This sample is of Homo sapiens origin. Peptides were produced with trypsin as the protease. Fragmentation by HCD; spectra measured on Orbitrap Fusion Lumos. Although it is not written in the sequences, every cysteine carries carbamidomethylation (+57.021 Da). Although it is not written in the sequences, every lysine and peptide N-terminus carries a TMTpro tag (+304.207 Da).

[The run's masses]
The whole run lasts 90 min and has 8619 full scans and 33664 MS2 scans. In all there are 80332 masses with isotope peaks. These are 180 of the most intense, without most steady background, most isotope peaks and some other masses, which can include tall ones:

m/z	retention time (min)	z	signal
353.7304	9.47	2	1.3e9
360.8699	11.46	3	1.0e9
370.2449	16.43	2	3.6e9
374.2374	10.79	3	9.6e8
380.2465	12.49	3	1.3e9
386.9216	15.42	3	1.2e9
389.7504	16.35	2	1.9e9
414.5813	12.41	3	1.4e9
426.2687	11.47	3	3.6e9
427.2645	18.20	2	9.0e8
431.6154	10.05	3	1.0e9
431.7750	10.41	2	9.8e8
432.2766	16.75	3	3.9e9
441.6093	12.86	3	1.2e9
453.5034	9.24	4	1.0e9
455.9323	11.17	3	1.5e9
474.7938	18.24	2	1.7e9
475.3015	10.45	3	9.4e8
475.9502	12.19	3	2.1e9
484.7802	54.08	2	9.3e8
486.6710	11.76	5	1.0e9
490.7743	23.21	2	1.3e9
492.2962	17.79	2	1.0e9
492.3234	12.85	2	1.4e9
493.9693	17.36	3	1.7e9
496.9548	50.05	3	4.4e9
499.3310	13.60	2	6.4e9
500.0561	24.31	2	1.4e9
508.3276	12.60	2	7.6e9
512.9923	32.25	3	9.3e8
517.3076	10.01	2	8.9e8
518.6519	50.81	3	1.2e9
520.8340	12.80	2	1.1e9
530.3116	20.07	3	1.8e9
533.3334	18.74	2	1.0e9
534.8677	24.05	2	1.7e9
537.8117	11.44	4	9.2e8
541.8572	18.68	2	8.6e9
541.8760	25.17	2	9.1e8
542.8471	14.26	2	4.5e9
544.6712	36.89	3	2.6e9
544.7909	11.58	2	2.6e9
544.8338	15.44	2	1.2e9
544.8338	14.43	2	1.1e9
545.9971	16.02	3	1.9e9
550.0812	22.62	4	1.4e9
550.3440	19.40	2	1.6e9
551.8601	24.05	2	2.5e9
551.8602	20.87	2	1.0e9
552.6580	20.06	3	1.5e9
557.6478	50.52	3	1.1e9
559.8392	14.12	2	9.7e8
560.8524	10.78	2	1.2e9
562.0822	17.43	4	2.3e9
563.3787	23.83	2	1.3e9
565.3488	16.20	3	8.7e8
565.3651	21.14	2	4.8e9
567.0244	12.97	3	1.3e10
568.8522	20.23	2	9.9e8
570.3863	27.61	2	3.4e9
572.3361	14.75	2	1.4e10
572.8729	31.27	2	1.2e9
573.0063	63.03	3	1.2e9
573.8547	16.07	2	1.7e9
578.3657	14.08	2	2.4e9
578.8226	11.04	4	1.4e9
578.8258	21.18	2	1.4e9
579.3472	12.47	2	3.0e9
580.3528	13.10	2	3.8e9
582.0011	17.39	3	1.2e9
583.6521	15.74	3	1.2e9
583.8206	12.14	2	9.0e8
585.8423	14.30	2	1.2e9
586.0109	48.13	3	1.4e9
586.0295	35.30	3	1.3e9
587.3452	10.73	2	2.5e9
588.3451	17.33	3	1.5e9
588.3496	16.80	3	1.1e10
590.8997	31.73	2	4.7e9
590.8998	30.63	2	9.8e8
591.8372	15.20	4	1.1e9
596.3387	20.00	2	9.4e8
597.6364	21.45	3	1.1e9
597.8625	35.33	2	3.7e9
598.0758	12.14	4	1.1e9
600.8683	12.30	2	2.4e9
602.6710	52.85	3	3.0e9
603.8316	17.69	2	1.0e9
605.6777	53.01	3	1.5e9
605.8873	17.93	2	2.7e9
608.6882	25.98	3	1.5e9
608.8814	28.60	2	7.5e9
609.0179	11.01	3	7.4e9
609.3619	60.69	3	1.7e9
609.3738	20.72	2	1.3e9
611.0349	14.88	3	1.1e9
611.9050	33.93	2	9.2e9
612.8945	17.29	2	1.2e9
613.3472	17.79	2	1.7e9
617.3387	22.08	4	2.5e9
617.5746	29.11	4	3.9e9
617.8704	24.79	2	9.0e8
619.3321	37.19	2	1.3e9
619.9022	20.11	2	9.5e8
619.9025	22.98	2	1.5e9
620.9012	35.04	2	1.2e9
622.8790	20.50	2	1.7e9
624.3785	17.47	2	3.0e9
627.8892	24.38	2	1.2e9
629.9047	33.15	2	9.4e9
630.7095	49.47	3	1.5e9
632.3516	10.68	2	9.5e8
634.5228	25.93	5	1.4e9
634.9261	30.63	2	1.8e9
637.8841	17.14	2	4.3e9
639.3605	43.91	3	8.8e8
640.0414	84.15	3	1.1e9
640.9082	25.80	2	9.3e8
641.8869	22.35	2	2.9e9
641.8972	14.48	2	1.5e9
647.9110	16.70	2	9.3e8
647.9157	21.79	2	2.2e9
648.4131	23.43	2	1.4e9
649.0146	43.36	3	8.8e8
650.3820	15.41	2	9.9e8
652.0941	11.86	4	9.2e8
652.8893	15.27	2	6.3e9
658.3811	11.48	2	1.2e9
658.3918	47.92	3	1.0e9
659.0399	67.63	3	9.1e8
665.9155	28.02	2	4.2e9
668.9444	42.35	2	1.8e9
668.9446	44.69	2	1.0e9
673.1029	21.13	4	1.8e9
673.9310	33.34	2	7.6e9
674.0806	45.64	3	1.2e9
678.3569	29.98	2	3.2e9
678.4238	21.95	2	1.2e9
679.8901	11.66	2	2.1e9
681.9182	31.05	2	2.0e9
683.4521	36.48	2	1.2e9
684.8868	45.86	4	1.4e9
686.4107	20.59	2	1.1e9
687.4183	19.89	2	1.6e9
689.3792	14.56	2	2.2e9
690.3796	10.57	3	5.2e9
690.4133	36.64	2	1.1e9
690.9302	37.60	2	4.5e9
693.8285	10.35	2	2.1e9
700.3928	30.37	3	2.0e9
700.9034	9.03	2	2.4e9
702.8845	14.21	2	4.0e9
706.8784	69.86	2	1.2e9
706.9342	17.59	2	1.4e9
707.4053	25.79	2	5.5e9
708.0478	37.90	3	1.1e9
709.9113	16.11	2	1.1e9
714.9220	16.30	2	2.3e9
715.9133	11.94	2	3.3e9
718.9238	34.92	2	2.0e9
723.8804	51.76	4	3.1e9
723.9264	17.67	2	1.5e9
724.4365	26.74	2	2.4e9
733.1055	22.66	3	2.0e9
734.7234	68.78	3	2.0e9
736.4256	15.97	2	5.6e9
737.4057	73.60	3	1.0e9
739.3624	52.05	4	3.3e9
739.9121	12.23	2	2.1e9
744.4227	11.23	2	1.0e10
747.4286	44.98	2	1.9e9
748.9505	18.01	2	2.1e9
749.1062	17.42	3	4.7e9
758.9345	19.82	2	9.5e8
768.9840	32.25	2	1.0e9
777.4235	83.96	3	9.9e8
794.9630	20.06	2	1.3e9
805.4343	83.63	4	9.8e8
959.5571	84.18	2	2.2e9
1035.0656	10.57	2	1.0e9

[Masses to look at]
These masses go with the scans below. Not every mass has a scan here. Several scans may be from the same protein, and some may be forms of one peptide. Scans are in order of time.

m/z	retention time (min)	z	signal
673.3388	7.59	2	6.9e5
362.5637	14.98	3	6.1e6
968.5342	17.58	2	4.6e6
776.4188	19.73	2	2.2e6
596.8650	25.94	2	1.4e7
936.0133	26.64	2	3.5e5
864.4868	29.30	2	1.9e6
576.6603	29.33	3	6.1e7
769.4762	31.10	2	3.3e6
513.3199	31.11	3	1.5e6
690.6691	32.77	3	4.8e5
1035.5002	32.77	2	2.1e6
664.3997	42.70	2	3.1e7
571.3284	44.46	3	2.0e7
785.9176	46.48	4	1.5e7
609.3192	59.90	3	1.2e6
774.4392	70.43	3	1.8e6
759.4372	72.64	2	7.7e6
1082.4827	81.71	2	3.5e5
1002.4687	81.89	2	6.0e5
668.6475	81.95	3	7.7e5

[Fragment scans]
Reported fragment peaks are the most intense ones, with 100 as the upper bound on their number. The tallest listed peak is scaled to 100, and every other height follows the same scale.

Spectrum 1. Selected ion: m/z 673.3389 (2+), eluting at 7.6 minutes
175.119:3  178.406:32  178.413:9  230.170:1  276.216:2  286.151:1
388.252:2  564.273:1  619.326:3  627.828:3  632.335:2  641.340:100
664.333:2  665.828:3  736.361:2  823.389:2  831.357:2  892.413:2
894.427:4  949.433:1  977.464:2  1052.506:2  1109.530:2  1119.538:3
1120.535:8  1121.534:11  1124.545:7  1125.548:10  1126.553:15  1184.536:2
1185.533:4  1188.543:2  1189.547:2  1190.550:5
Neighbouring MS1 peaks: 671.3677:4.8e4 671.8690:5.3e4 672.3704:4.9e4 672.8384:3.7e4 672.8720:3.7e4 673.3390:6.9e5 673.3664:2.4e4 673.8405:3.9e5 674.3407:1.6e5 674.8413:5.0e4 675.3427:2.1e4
Identified fragments:
175.119	y1 +R
564.273	y5
736.361	y7 +AT
823.389	y8 +S
894.427	y9 +A
286.151	y2-NH3
641.340	p-CH4SO²⁺
664.333	p-H2O²⁺
Match: M(ox)ASATSSSQR
Estimated probability: 0.90
From: E3 ubiquitin-protein ligase UHRF1 (UHRF1, Q96T88)

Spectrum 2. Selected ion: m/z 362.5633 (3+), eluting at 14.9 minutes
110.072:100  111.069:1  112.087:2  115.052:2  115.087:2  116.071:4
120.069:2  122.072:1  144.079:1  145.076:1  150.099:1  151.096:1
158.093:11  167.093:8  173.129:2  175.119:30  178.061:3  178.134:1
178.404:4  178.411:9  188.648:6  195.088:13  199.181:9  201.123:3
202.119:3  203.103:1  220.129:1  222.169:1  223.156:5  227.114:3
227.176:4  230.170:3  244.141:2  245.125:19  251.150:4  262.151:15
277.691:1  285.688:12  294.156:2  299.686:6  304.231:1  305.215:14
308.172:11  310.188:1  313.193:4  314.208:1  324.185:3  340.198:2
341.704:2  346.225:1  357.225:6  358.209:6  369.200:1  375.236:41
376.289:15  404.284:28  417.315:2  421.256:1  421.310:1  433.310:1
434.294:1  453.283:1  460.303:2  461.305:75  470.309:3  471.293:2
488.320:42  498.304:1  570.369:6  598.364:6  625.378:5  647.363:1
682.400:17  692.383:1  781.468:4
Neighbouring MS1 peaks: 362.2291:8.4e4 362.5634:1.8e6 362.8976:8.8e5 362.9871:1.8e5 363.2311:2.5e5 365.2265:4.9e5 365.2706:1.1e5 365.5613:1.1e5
Identified fragments:
175.119	y1 +R
262.151	y2 +S
375.236	y3 +L
488.320	y4 +L
625.378	y5 +H
313.193	y5²⁺
682.400	y6 +G
341.704	y6²⁺
404.284	b1 +V
461.305	b2 +G
598.364	b3 +H
299.686	b3²⁺
158.093	y1-NH3
244.141	y2-H2O
245.125	y2-NH3
357.225	y3-H2O
358.209	y3-NH3
470.309	y4-H2O
471.293	y4-NH3
376.289	a1
433.310	a2
570.369	a3
167.093	int. GH-CO
173.129	int. LS-CO
195.088	int. GH
199.181	int. LL-CO
201.123	int. LS
223.156	int. HL-CO
227.176	int. LL
251.150	int. HL
308.172	int. GHL
314.208	int. LLS
421.256	int. GHLL
110.072	imm H
112.087	imm R-NH3
305.215	intact tag
Match: VGHLLSR
Estimated probability: 0.99
From: G-patch domain and KOW motifs-containing protein (GPKOW, Q92917)

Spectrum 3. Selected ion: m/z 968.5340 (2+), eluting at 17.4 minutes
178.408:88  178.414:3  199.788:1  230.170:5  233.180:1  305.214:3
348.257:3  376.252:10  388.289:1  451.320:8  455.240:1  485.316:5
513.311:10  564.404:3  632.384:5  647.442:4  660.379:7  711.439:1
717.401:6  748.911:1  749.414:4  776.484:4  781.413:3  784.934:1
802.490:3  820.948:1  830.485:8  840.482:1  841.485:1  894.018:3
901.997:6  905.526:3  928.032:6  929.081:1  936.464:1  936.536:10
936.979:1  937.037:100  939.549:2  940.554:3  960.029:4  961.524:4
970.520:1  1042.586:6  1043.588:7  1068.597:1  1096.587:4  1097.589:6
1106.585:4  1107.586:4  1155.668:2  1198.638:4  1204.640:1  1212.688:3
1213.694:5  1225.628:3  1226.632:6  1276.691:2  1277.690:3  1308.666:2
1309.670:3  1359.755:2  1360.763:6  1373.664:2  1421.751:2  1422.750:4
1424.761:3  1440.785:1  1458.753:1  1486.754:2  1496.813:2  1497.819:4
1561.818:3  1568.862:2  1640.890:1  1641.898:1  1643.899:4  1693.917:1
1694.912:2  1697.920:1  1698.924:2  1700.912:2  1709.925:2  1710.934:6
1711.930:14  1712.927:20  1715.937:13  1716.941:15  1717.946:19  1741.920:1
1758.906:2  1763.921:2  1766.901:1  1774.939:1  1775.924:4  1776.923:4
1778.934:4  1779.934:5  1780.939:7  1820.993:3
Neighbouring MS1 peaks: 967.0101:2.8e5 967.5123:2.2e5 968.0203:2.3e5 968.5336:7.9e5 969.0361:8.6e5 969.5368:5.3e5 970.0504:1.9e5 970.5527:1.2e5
Identified fragments:
451.320	y1 +K
564.404	y2 +L
711.439	y3 +M(ox)
840.482	y4 +E
1106.585	y6 +HE
1276.691	y8 +GI
376.252	b1 +A
513.311	b2 +H
660.379	b3 +F
717.401	b4 +G
830.485	b5 +I
1096.587	b7 +HE
1225.628	b8 +E
647.442	y3-CH4SO
776.484	y4-CH4SO
905.526	y5-CH4SO
1042.586	y6-CH4SO
1155.668	y7-CH4SO
1212.688	y8-CH4SO
1359.755	y9-CH4SO
1496.813	y10-CH4SO
1308.666	b9-CH4SO
1421.751	b10-CH4SO
348.257	a1
485.316	a2
632.384	a3
802.490	a5
1068.597	a7
936.536	p-CH4SO²⁺
960.029	p-NH3²⁺
305.214	intact tag
1107.586	y6+i
1309.670	b9-CH4SO+i
Match: AHFGIHEEM(ox)LK
Estimated probability: 0.90
From: Protein arginine N-methyltransferase 1 (PRMT1, Q99873) (or a close relative)

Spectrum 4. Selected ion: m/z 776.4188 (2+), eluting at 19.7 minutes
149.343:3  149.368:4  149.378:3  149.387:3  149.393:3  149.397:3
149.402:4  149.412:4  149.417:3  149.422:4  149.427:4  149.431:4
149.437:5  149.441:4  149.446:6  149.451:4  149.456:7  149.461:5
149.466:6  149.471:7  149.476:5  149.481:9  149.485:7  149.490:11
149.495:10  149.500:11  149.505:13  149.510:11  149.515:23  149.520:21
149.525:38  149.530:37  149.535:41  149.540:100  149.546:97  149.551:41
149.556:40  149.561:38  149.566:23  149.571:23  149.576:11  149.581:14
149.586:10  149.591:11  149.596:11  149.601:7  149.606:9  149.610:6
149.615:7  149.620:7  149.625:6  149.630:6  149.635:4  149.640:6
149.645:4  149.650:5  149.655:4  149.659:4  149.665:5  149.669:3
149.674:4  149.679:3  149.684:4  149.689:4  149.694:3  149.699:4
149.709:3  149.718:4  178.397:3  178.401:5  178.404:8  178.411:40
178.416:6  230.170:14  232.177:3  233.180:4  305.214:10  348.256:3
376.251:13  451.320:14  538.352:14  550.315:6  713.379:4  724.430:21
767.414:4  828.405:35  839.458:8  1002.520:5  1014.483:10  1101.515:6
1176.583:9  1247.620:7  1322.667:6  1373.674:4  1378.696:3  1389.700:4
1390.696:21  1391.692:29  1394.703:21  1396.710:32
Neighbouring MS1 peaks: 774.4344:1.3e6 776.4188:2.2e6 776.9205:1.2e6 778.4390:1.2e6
Identified fragments:
451.320	y1 +K
538.352	y2 +S
724.430	y3 +W
839.458	y4 +D
1002.520	y5 +Y
1176.583	y7 +SS
376.251	b1 +A
550.315	b3 +SS
713.379	b4 +Y
828.405	b5 +D
1014.483	b6 +W
1101.515	b7 +S
348.256	a1
767.414	p-H2O²⁺
305.214	intact tag
Match: ASSYDWSK
Estimated probability: 0.75
Alternative assignments: none of these [0.25]
From: mRNA export factor RAE1 (RAE1, P78406), if the peptide is right

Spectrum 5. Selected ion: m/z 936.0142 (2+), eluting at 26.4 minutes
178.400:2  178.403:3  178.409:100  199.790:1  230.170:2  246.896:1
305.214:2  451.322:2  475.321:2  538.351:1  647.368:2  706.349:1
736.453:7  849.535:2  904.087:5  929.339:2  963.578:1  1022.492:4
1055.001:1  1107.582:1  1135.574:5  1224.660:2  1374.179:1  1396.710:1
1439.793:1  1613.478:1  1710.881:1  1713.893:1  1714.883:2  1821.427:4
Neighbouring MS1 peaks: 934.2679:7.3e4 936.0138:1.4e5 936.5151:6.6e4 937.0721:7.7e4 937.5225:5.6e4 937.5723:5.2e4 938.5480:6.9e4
Identified fragments:
451.322	y1 +K
538.351	y2 +S
736.453	y4 +PT
849.535	y5 +L
963.578	y6 +N
1224.660	y8 +CT
1396.710	y10 +GD
475.321	b2 +GI
647.368	b4 +GD
1022.492	b7 +CTN
1135.574	b8 +L
1107.582	a8
305.214	intact tag
Match: GIGDCTNLPTSK
Estimated probability: 0.99
From: Sulfide:quinone oxidoreductase, mitochondrial (SQOR, Q9Y6N5)

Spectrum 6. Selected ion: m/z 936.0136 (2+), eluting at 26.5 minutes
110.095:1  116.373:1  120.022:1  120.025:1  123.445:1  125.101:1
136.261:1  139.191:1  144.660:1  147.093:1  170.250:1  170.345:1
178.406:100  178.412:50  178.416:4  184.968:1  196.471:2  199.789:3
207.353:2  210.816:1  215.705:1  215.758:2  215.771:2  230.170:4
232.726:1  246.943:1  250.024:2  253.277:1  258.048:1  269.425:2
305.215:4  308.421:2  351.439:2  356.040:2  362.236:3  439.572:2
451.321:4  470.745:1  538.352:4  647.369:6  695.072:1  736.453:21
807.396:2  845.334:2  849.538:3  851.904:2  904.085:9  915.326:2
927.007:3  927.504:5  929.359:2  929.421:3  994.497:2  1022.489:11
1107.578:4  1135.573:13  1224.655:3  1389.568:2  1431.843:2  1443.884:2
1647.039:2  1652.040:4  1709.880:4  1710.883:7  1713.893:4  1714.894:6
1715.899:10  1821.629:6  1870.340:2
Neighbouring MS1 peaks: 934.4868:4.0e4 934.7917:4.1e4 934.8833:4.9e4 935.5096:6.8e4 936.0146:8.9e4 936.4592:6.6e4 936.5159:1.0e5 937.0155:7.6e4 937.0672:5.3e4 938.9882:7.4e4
Same precursor as scan 5 and at about the same time. The peaks in common include that scan's b4, b7, b8, y1, y2, y4, y5 and y8.
Identified fragments:
451.321	y1 +K
538.352	y2 +S
736.453	y4 +PT
849.538	y5 +L
1224.655	y8 +CTN
362.236	b1 +G
647.369	b4 +IGD
807.396	b5 +C
1022.489	b7 +TN
1135.573	b8 +L
994.497	a7
1107.578	a8
927.007	p-H2O²⁺
927.504	p-NH3²⁺
305.215	intact tag
Match: GIGDCTNLPTSK
Estimated probability: 0.99
From: Sulfide:quinone oxidoreductase, mitochondrial (SQOR, Q9Y6N5)

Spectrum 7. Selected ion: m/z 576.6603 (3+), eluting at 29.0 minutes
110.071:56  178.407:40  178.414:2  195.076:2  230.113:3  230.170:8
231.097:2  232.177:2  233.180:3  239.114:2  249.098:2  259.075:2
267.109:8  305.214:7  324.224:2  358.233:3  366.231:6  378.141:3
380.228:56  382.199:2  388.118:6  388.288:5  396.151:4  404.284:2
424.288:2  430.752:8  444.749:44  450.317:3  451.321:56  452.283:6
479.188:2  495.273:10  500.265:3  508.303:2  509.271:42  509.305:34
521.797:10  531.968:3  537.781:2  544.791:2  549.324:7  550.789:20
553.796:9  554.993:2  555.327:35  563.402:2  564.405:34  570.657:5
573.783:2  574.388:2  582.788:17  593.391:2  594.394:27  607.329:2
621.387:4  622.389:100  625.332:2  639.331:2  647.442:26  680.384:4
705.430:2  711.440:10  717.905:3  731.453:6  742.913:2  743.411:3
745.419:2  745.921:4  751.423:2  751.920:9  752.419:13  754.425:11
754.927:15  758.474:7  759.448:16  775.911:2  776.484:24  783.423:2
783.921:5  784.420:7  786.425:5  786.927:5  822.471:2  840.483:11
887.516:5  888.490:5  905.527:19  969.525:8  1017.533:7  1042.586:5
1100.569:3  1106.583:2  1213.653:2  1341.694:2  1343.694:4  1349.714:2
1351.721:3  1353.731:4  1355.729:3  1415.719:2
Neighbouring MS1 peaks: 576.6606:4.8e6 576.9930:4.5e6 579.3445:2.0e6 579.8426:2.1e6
Relative to scan 3, the neutral mass is about 208.09 Da lighter. Recurring here: scan 3's y1, y2, y3, y4 and y6. Shifted by that mass: that scan's b3 to 452.283 (b1 here), b4 to 509.305 (b2 here), b5 to 622.389 (b3 here), b7 to 888.490 (b5 here), b8 to 1017.533 (b6 here).
Identified fragments:
451.321	y1 +K
564.405	y2 +L
711.440	y3 +M(ox)
840.483	y4 +E
969.525	y5 +E
1106.583	y6 +H
553.796	y6²⁺
452.283	b1 +F
509.305	b2 +G
622.389	b3 +I
759.448	b4 +H
380.228	b4²⁺
888.490	b5 +E
444.749	b5²⁺
1017.533	b6 +E
509.271	b6²⁺
582.788	b7²⁺ +M(ox)
639.331	b8²⁺ +L
647.442	y3-CH4SO
776.484	y4-CH4SO
822.471	y4-H2O
905.527	y5-CH4SO
1042.586	y6-CH4SO
521.797	y6-CH4SO²⁺
544.791	y6-H2O²⁺
500.265	b6-H2O²⁺
1100.569	b7-CH4SO
573.783	b7-H2O²⁺
1213.653	b8-CH4SO
424.288	a1
594.394	a3
731.453	a4
555.327	p-CH4SO³⁺
570.657	p-H2O³⁺
239.114	int. HE-CO
249.098	int. HE-H2O
267.109	int. HE
378.141	int. HEE-H2O
396.151	int. HEE
110.071	imm H
305.214	intact tag
Match: FGIHEEM(ox)LK
Estimated probability: 0.99
From: Protein arginine N-methyltransferase 1 (PRMT1, Q99873) (or a close relative)

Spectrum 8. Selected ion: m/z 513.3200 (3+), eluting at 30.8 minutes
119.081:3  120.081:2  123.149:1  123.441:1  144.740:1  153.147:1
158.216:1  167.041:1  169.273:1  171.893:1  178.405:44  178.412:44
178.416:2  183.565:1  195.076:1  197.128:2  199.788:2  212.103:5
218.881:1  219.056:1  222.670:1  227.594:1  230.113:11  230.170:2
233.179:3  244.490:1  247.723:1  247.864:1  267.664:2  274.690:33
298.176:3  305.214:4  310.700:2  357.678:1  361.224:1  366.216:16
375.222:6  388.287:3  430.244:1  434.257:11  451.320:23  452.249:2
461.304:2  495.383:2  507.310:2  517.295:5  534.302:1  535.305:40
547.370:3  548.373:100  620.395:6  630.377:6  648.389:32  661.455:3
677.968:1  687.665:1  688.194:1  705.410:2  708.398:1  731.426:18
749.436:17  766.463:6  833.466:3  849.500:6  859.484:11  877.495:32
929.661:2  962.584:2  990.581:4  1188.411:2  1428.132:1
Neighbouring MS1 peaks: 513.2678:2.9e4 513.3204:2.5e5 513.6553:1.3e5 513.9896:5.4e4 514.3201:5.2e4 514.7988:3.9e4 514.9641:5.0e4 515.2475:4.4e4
Identified fragments:
451.320	y1 +K
548.373	y2 +P
274.690	y2²⁺
661.455	y3 +I
434.257	b1 +E
535.305	b2 +T
648.389	b3 +I
749.436	b4 +T
877.495	b5 +Q
990.581	b6 +I
517.295	b2-H2O
630.377	b3-H2O
731.426	b4-H2O
859.484	b5-H2O
620.395	a3
849.500	a5
962.584	a6
212.103	int. TQ-H2O
230.113	int. TQ
305.214	intact tag
Match: ETITQIPK
Estimated probability: 0.99
From: CWF19-like protein 2 (CWF19L2, Q2TBE0)

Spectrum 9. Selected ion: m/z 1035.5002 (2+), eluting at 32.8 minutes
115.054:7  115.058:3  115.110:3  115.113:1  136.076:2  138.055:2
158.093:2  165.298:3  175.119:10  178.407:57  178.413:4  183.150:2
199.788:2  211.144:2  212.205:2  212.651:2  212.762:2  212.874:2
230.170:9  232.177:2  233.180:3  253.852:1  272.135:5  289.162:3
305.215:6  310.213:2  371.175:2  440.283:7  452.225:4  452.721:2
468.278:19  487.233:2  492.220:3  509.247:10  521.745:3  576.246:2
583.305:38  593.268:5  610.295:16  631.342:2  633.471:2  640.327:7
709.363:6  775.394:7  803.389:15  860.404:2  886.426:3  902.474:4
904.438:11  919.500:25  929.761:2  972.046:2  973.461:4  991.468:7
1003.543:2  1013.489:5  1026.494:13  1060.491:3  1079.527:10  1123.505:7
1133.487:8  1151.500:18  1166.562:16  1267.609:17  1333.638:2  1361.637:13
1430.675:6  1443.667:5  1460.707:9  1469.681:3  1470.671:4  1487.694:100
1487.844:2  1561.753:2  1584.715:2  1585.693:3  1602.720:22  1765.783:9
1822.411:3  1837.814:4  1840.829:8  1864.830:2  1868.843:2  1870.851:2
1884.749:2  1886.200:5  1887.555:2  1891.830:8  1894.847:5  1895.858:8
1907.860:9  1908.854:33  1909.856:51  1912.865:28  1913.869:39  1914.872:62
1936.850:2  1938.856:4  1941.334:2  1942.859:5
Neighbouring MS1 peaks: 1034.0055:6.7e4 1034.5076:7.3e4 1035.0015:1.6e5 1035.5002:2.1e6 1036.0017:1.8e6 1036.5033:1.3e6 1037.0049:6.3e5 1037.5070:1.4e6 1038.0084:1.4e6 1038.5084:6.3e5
Identified fragments:
175.119	y1 +R
289.162	y2 +N
452.225	y3 +Y
509.247	y4 +G
610.295	y5 +T
709.363	y6 +V
919.500	y8 +PL
1079.527	y9 +C
1166.562	y10 +S
1267.609	y11 +T
1430.675	y12 +Y
1487.694	y13 +G
1602.720	y14 +D
468.278	b1 +Y
583.305	b2 +D
640.327	b3 +G
803.389	b4 +Y
904.438	b5 +T
991.468	b6 +S
1151.500	b7 +C
1361.637	b9 +PL
1460.707	b10 +V
1561.753	b11 +T
158.093	y1-NH3
272.135	y2-NH3
492.220	y4-NH3
593.268	y5-NH3
902.474	y8-NH3
1469.681	y13-H2O
1470.671	y13-NH3
1584.715	y14-H2O
1585.693	y14-NH3
886.426	b5-H2O
973.461	b6-H2O
1133.487	b7-H2O
440.283	a1
775.394	a4
1123.505	a7
1333.638	a9
1026.494	p-H2O²⁺
183.150	int. PL-CO
211.144	int. PL
310.213	int. PLV
371.175	int. CPL
631.342	int. PLVTGY
136.076	imm Y
305.215	intact tag
Match: YDGYTSCPLVTGYNR
Estimated probability: 0.99
From: Sulfide:quinone oxidoreductase, mitochondrial (SQOR, Q9Y6N5)

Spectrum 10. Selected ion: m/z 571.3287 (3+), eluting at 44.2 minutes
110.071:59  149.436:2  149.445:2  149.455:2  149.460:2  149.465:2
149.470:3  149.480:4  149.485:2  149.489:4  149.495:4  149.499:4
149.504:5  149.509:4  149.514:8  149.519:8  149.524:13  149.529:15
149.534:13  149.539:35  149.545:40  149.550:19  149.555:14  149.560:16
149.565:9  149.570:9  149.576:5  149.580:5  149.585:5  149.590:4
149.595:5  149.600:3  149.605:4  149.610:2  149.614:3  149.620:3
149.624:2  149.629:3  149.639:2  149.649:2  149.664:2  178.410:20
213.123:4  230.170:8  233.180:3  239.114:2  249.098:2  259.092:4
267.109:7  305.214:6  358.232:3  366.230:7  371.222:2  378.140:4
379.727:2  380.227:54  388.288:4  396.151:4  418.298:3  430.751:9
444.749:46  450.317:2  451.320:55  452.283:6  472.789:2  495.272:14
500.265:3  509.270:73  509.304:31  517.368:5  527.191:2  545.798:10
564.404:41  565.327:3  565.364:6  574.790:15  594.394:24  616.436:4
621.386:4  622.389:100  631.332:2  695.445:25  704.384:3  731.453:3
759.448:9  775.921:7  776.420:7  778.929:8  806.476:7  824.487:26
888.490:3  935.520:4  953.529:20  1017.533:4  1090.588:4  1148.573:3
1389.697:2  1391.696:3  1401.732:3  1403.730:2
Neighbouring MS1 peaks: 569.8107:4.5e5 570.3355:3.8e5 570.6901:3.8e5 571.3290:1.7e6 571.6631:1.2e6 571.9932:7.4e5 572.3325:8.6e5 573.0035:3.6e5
Compared with scan 7, this peptide measures about 15.99 Da lighter. Shared peaks include scan 7's b4, b4²⁺, b5, b5²⁺, b6, b6²⁺, y1 and y2. Moved by the same mass, divided by the ion's charge: that scan's b7²⁺ to 574.790, b8²⁺ to 631.332, y3 to 695.445, y4 to 824.487, y5 to 953.529.
Identified fragments:
451.320	y1 +K
564.404	y2 +L
695.445	y3 +M
824.487	y4 +E
953.529	y5 +E
1090.588	y6 +H
545.798	y6²⁺
452.283	b1 +F
509.304	b2 +G
622.389	b3 +I
759.448	b4 +H
380.227	b4²⁺
888.490	b5 +E
444.749	b5²⁺
1017.533	b6 +E
509.270	b6²⁺
1148.573	b7 +M
574.790	b7²⁺
631.332	b8²⁺ +L
806.476	y4-H2O
935.520	y5-H2O
371.222	b4-H2O²⁺
500.265	b6-H2O²⁺
594.394	a3
731.453	a4
565.327	p-H2O³⁺
239.114	int. HE-CO
249.098	int. HE-H2O
259.092	int. EE
267.109	int. HE
378.140	int. HEE-H2O
396.151	int. HEE
527.191	int. HEEM
110.071	imm H
305.214	intact tag
Match: FGIHEEMLK
Estimated probability: 0.99
From: Protein arginine N-methyltransferase 1 (PRMT1, Q99873) (or a close relative)

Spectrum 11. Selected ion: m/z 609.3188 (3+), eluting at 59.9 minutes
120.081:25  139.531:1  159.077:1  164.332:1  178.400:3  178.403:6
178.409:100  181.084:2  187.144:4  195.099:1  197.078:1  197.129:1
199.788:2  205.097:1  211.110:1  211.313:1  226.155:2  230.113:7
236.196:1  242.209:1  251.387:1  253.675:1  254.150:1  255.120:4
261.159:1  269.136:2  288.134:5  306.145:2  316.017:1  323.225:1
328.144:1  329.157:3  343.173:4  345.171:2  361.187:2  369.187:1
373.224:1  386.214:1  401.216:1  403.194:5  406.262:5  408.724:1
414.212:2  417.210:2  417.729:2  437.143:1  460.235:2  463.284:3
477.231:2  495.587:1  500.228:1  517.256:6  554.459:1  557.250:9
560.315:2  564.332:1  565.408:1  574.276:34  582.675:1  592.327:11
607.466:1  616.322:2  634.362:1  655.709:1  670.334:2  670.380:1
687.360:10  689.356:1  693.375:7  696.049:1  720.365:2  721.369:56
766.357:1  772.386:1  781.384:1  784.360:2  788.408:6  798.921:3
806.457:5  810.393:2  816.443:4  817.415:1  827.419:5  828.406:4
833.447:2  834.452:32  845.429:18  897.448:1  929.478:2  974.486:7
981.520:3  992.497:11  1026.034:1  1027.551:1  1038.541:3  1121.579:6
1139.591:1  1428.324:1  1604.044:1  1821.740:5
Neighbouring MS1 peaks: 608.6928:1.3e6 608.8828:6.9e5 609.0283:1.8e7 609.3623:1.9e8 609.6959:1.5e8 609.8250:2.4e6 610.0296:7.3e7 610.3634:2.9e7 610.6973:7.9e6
Identified fragments:
230.113	y2 +PN
386.214	y3 +R
517.256	y4 +M
574.276	y5 +G
687.360	y6 +I
788.408	y7 +T
845.429	y8 +G
992.497	y9 +F
406.262	b1 +T
463.284	b2 +G
592.327	b3 +E
721.369	b4 +E
834.452	b5 +I
981.520	b6 +F
1038.541	b7 +G
1139.591	b8 +T
798.921	b12²⁺
369.187	y3-NH3
500.228	y4-NH3
557.250	y5-NH3
670.334	y6-NH3
827.419	y8-H2O
828.406	y8-NH3
414.212	y8-H2O²⁺
974.486	y9-H2O
816.443	b5-H2O
1121.579	b8-H2O
564.332	a3
693.375	a4
806.457	a5
159.077	int. GT
205.097	int. FG
261.159	int. IF
288.134	int. FGT-H2O
306.145	int. FGT
345.171	int. GMR
120.081	imm F
Match: TGEEIFGTIGMRPN
Estimated probability: 0.99
From: Protein arginine N-methyltransferase 1 (PRMT1, Q99873)

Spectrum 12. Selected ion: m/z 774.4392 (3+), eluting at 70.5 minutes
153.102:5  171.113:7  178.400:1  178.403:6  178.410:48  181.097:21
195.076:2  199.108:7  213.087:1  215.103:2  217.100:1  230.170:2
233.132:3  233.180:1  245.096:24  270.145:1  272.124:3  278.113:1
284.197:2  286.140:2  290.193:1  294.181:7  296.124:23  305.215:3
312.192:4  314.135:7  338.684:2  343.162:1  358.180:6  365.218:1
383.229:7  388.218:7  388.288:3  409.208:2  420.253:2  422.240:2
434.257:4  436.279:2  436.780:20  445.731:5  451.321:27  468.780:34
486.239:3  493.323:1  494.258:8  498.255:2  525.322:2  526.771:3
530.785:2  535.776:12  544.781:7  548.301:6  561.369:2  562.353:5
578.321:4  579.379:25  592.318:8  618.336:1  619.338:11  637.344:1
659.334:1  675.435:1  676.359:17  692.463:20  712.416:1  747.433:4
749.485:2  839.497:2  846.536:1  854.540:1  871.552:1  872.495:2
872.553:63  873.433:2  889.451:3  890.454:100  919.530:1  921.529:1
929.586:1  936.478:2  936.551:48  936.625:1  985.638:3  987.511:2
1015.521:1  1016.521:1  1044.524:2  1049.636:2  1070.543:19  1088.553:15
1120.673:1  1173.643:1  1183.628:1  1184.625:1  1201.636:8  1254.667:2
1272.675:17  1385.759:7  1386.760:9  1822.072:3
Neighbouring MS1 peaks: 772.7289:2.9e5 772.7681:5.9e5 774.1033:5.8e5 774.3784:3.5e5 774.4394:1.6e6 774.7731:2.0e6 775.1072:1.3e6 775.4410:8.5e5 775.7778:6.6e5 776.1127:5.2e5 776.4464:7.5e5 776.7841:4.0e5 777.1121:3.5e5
Identified fragments:
451.321	y1 +K
579.379	y2 +Q
290.193	y2²⁺
692.463	y3 +I
839.497	y4 +M(ox)
420.253	y4²⁺
936.551	y5 +P
468.780	y5²⁺
1049.636	y6 +I
525.322	y6²⁺
1120.673	y7 +A
434.257	b1 +E
548.301	b2 +N
619.338	b3 +A
676.359	b4 +G
890.454	b6 +VD
987.511	b7 +P
1088.553	b8 +T
1201.636	b9 +L
1272.675	b10 +A
1385.759	b11 +I
561.369	y2-H2O
562.353	y2-NH3
675.435	y3-NH3
872.553	y5-CH4SO
919.530	y5-NH3
436.780	y5-CH4SO²⁺
985.638	y6-CH4SO
493.323	y6-CH4SO²⁺
659.334	b4-NH3
873.433	b6-NH3
1070.543	b8-H2O
1183.628	b9-H2O
1254.667	b10-H2O
1173.643	a9
171.113	int. PT-CO
181.097	int. PT-H2O
199.108	int. PT
213.087	int. DP
215.103	int. VD
217.100	int. PM(ox)-CO
245.096	int. PM(ox)
272.124	int. GVD
294.181	int. PTL-H2O
296.124	int. DPT-H2O
312.192	int. PTL
314.135	int. DPT
343.162	int. AGVD
358.180	int. IPM(ox)
383.229	int. PTLA
486.239	int. PM(ox)IQ
305.215	intact tag
1184.625	b9-H2O+i
1386.760	b11+i
Match: ENAGVDPTLAIPM(ox)IQK
Estimated probability: 0.99
From: G-patch domain and KOW motifs-containing protein (GPKOW, Q92917)

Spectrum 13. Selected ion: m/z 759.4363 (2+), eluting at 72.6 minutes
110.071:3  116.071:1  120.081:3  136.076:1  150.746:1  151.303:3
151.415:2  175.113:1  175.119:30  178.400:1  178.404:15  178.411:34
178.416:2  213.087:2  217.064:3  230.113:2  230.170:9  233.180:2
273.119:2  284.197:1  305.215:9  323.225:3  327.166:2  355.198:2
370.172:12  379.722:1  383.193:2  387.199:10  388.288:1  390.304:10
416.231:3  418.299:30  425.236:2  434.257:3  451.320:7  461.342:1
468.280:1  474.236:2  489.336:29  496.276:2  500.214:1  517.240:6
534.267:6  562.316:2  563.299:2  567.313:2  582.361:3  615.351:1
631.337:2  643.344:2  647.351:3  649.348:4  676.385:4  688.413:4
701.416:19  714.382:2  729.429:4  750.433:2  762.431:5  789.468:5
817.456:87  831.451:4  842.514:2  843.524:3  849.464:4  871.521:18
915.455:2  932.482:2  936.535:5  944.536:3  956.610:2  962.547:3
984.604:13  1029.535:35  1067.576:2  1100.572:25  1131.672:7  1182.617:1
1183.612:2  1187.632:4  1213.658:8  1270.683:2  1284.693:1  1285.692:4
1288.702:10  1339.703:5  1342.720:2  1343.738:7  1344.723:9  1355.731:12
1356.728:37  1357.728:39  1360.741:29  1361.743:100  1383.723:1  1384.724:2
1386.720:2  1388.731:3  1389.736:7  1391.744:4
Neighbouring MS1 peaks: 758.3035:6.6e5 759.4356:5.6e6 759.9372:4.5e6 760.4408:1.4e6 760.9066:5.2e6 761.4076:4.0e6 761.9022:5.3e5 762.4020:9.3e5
Identified fragments:
175.119	y1 +R
387.199	y3 +PD
534.267	y4 +F
647.351	y5 +I
817.456	y7 +GL
932.482	y8 +D
1029.535	y9 +P
1100.572	y10 +A
418.299	b1 +L
489.336	b2 +A
701.416	b4 +PD
871.521	b6 +GL
984.604	b7 +I
1131.672	b8 +F
273.119	y2-NH3
370.172	y3-NH3
517.240	y4-NH3
915.455	y8-NH3
390.304	a1
461.342	a2
843.524	a6
956.610	a7
750.433	p-H2O²⁺
213.087	int. PD
284.197	int. GLI
383.193	int. PDGL
496.276	int. PDGLI
643.344	int. PDGLIF
120.081	imm F
305.215	intact tag
Match: LAPDGLIFPDR
Estimated probability: 0.99
From: Protein arginine N-methyltransferase 1 (PRMT1, Q99873)

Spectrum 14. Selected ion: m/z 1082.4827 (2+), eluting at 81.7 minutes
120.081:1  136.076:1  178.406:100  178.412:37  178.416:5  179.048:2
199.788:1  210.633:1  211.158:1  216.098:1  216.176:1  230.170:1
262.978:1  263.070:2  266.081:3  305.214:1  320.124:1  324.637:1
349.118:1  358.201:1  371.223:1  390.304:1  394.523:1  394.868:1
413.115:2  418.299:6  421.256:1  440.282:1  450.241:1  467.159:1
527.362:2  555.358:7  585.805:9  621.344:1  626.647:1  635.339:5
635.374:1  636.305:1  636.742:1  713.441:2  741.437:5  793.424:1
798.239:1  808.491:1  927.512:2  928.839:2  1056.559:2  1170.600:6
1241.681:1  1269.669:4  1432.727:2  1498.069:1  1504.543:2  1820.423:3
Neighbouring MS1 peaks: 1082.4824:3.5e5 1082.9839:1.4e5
Identified fragments:
179.048	y1 +C
266.081	y2 +S
413.115	y3 +M(ox)
418.299	b1 +I
555.358	b2 +H
741.437	b3 +W
927.512	b4 +W
1056.559	b5 +E
1170.600	b6 +N
1269.669	b7 +V
635.339	b7²⁺
1432.727	b8 +Y
349.118	y3-CH4SO
390.304	a1
527.362	a2
713.441	a3
1241.681	a7
320.124	int. GFD
467.159	int. GFDM(ox)
120.081	imm F
136.076	imm Y
305.214	intact tag
Match: IHWWENVYGFDM(ox)SC
Estimated probability: 0.99
From: Protein arginine N-methyltransferase 1 (PRMT1, Q99873)

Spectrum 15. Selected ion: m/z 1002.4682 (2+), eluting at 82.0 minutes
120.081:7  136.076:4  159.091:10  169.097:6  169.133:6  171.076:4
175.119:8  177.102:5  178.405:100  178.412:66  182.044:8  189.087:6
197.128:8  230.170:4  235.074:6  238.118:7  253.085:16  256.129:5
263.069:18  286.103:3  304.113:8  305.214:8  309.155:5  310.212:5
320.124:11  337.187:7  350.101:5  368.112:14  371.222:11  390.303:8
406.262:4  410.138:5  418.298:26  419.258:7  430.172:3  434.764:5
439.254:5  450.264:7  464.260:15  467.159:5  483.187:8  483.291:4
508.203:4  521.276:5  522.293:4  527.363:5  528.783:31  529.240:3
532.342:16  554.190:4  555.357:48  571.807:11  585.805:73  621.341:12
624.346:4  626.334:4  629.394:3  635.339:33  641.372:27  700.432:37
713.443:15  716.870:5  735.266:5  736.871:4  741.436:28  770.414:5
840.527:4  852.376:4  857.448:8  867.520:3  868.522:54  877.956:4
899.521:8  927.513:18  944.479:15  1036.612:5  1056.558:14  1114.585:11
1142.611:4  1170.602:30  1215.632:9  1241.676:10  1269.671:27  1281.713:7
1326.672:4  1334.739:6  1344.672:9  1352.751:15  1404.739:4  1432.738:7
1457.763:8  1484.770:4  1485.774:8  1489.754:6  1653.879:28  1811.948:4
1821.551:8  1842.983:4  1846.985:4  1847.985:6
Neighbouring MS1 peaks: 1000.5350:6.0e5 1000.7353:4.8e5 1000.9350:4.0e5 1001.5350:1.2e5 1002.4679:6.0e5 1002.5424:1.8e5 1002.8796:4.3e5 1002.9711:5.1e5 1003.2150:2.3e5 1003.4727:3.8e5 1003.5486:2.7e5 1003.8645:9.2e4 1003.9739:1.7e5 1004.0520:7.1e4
Relative to scan 14, this peptide measures about 160.03 Da lighter. Recurring here: scan 14's b2, b3, b4, b5, b6, b7, b7²⁺ and b8. Shifted by that mass: that scan's y3 to 253.085 (y2 here).
Identified fragments:
253.085	y2 +M(ox)S
368.112	y3 +D
735.266	y6 +YGF
418.298	b1 +I
555.357	b2 +H
741.436	b3 +W
927.513	b4 +W
1056.558	b5 +E
1170.602	b6 +N
585.805	b6²⁺
1269.671	b7 +V
635.339	b7²⁺
1432.738	b8 +Y
716.870	b8²⁺
1489.754	b9 +G
189.087	y2-CH4SO
235.074	y2-H2O
304.113	y3-CH4SO
350.101	y3-H2O
508.203	y5-CH4SO
554.190	y5-H2O
626.334	b7-H2O²⁺
736.871	b9-NH3²⁺
390.303	a1
527.363	a2
713.443	a3
899.521	a4
1142.611	a6
1241.676	a7
1404.739	a8
320.124	int. GFD
410.138	int. FDM(ox)
430.172	int. WEN
467.159	int. GFDM(ox)
483.187	int. YGFD
529.240	int. WENV
120.081	imm F
136.076	imm Y
159.091	imm W
305.214	intact tag
Match: IHWWENVYGFDM(ox)S
Estimated probability: 0.99
From: Protein arginine N-methyltransferase 1 (PRMT1, Q99873)

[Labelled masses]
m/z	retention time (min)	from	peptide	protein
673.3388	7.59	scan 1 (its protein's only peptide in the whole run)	M(ox)ASATSSSQR	UHRF1 (rests on one peptide)
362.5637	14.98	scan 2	VGHLLSR	GPKOW
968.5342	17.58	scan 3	AHFGIHEEM(ox)LK	PRMT1 (or a close relative)
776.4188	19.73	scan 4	ASSYDWSK (uncertain)	RAE1, if the peptide is right
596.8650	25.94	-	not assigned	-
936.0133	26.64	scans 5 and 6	GIGDCTNLPTSK	SQOR
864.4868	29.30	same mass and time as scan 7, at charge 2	FGIHEEM(ox)LK	PRMT1 (or a close relative)
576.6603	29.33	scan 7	FGIHEEM(ox)LK	PRMT1 (or a close relative)
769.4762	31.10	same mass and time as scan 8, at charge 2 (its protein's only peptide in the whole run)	ETITQIPK	CWF19L2 (rests on one peptide)
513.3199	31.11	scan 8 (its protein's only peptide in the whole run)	ETITQIPK	CWF19L2 (rests on one peptide)
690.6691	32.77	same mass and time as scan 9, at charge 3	YDGYTSCPLVTGYNR	SQOR
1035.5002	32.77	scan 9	YDGYTSCPLVTGYNR	SQOR
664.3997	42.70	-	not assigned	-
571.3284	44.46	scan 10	FGIHEEMLK	PRMT1 (or a close relative)
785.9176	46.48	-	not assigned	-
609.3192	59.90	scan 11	TGEEIFGTIGMRPN	PRMT1
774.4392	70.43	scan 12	ENAGVDPTLAIPM(ox)IQK	GPKOW
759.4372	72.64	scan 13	LAPDGLIFPDR	PRMT1
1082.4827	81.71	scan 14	IHWWENVYGFDM(ox)SC	PRMT1
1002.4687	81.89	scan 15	IHWWENVYGFDM(ox)S	PRMT1
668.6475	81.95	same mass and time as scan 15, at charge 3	IHWWENVYGFDM(ox)S	PRMT1

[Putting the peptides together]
- Scans 2 and 12: 2 peptides of G-patch domain and KOW motifs-containing protein (GPKOW, Q92917). These scans cover residues 120-135 and 433-439 of its 476 residues.
- Scans 3, 7, 10, 11, 13, 14 and 15: 6 peptides of Protein arginine N-methyltransferase 1 (PRMT1, Q99873). These scans cover residues 58-68, 185-195, 213-226 and 327-340 of its 371 residues. 2 of the peptides could also come from a close relative.
- Scans 5, 6 and 9: 2 peptides of Sulfide:quinone oxidoreductase, mitochondrial (SQOR, Q9Y6N5). These scans cover residues 333-344 and 373-387 of its 450 residues.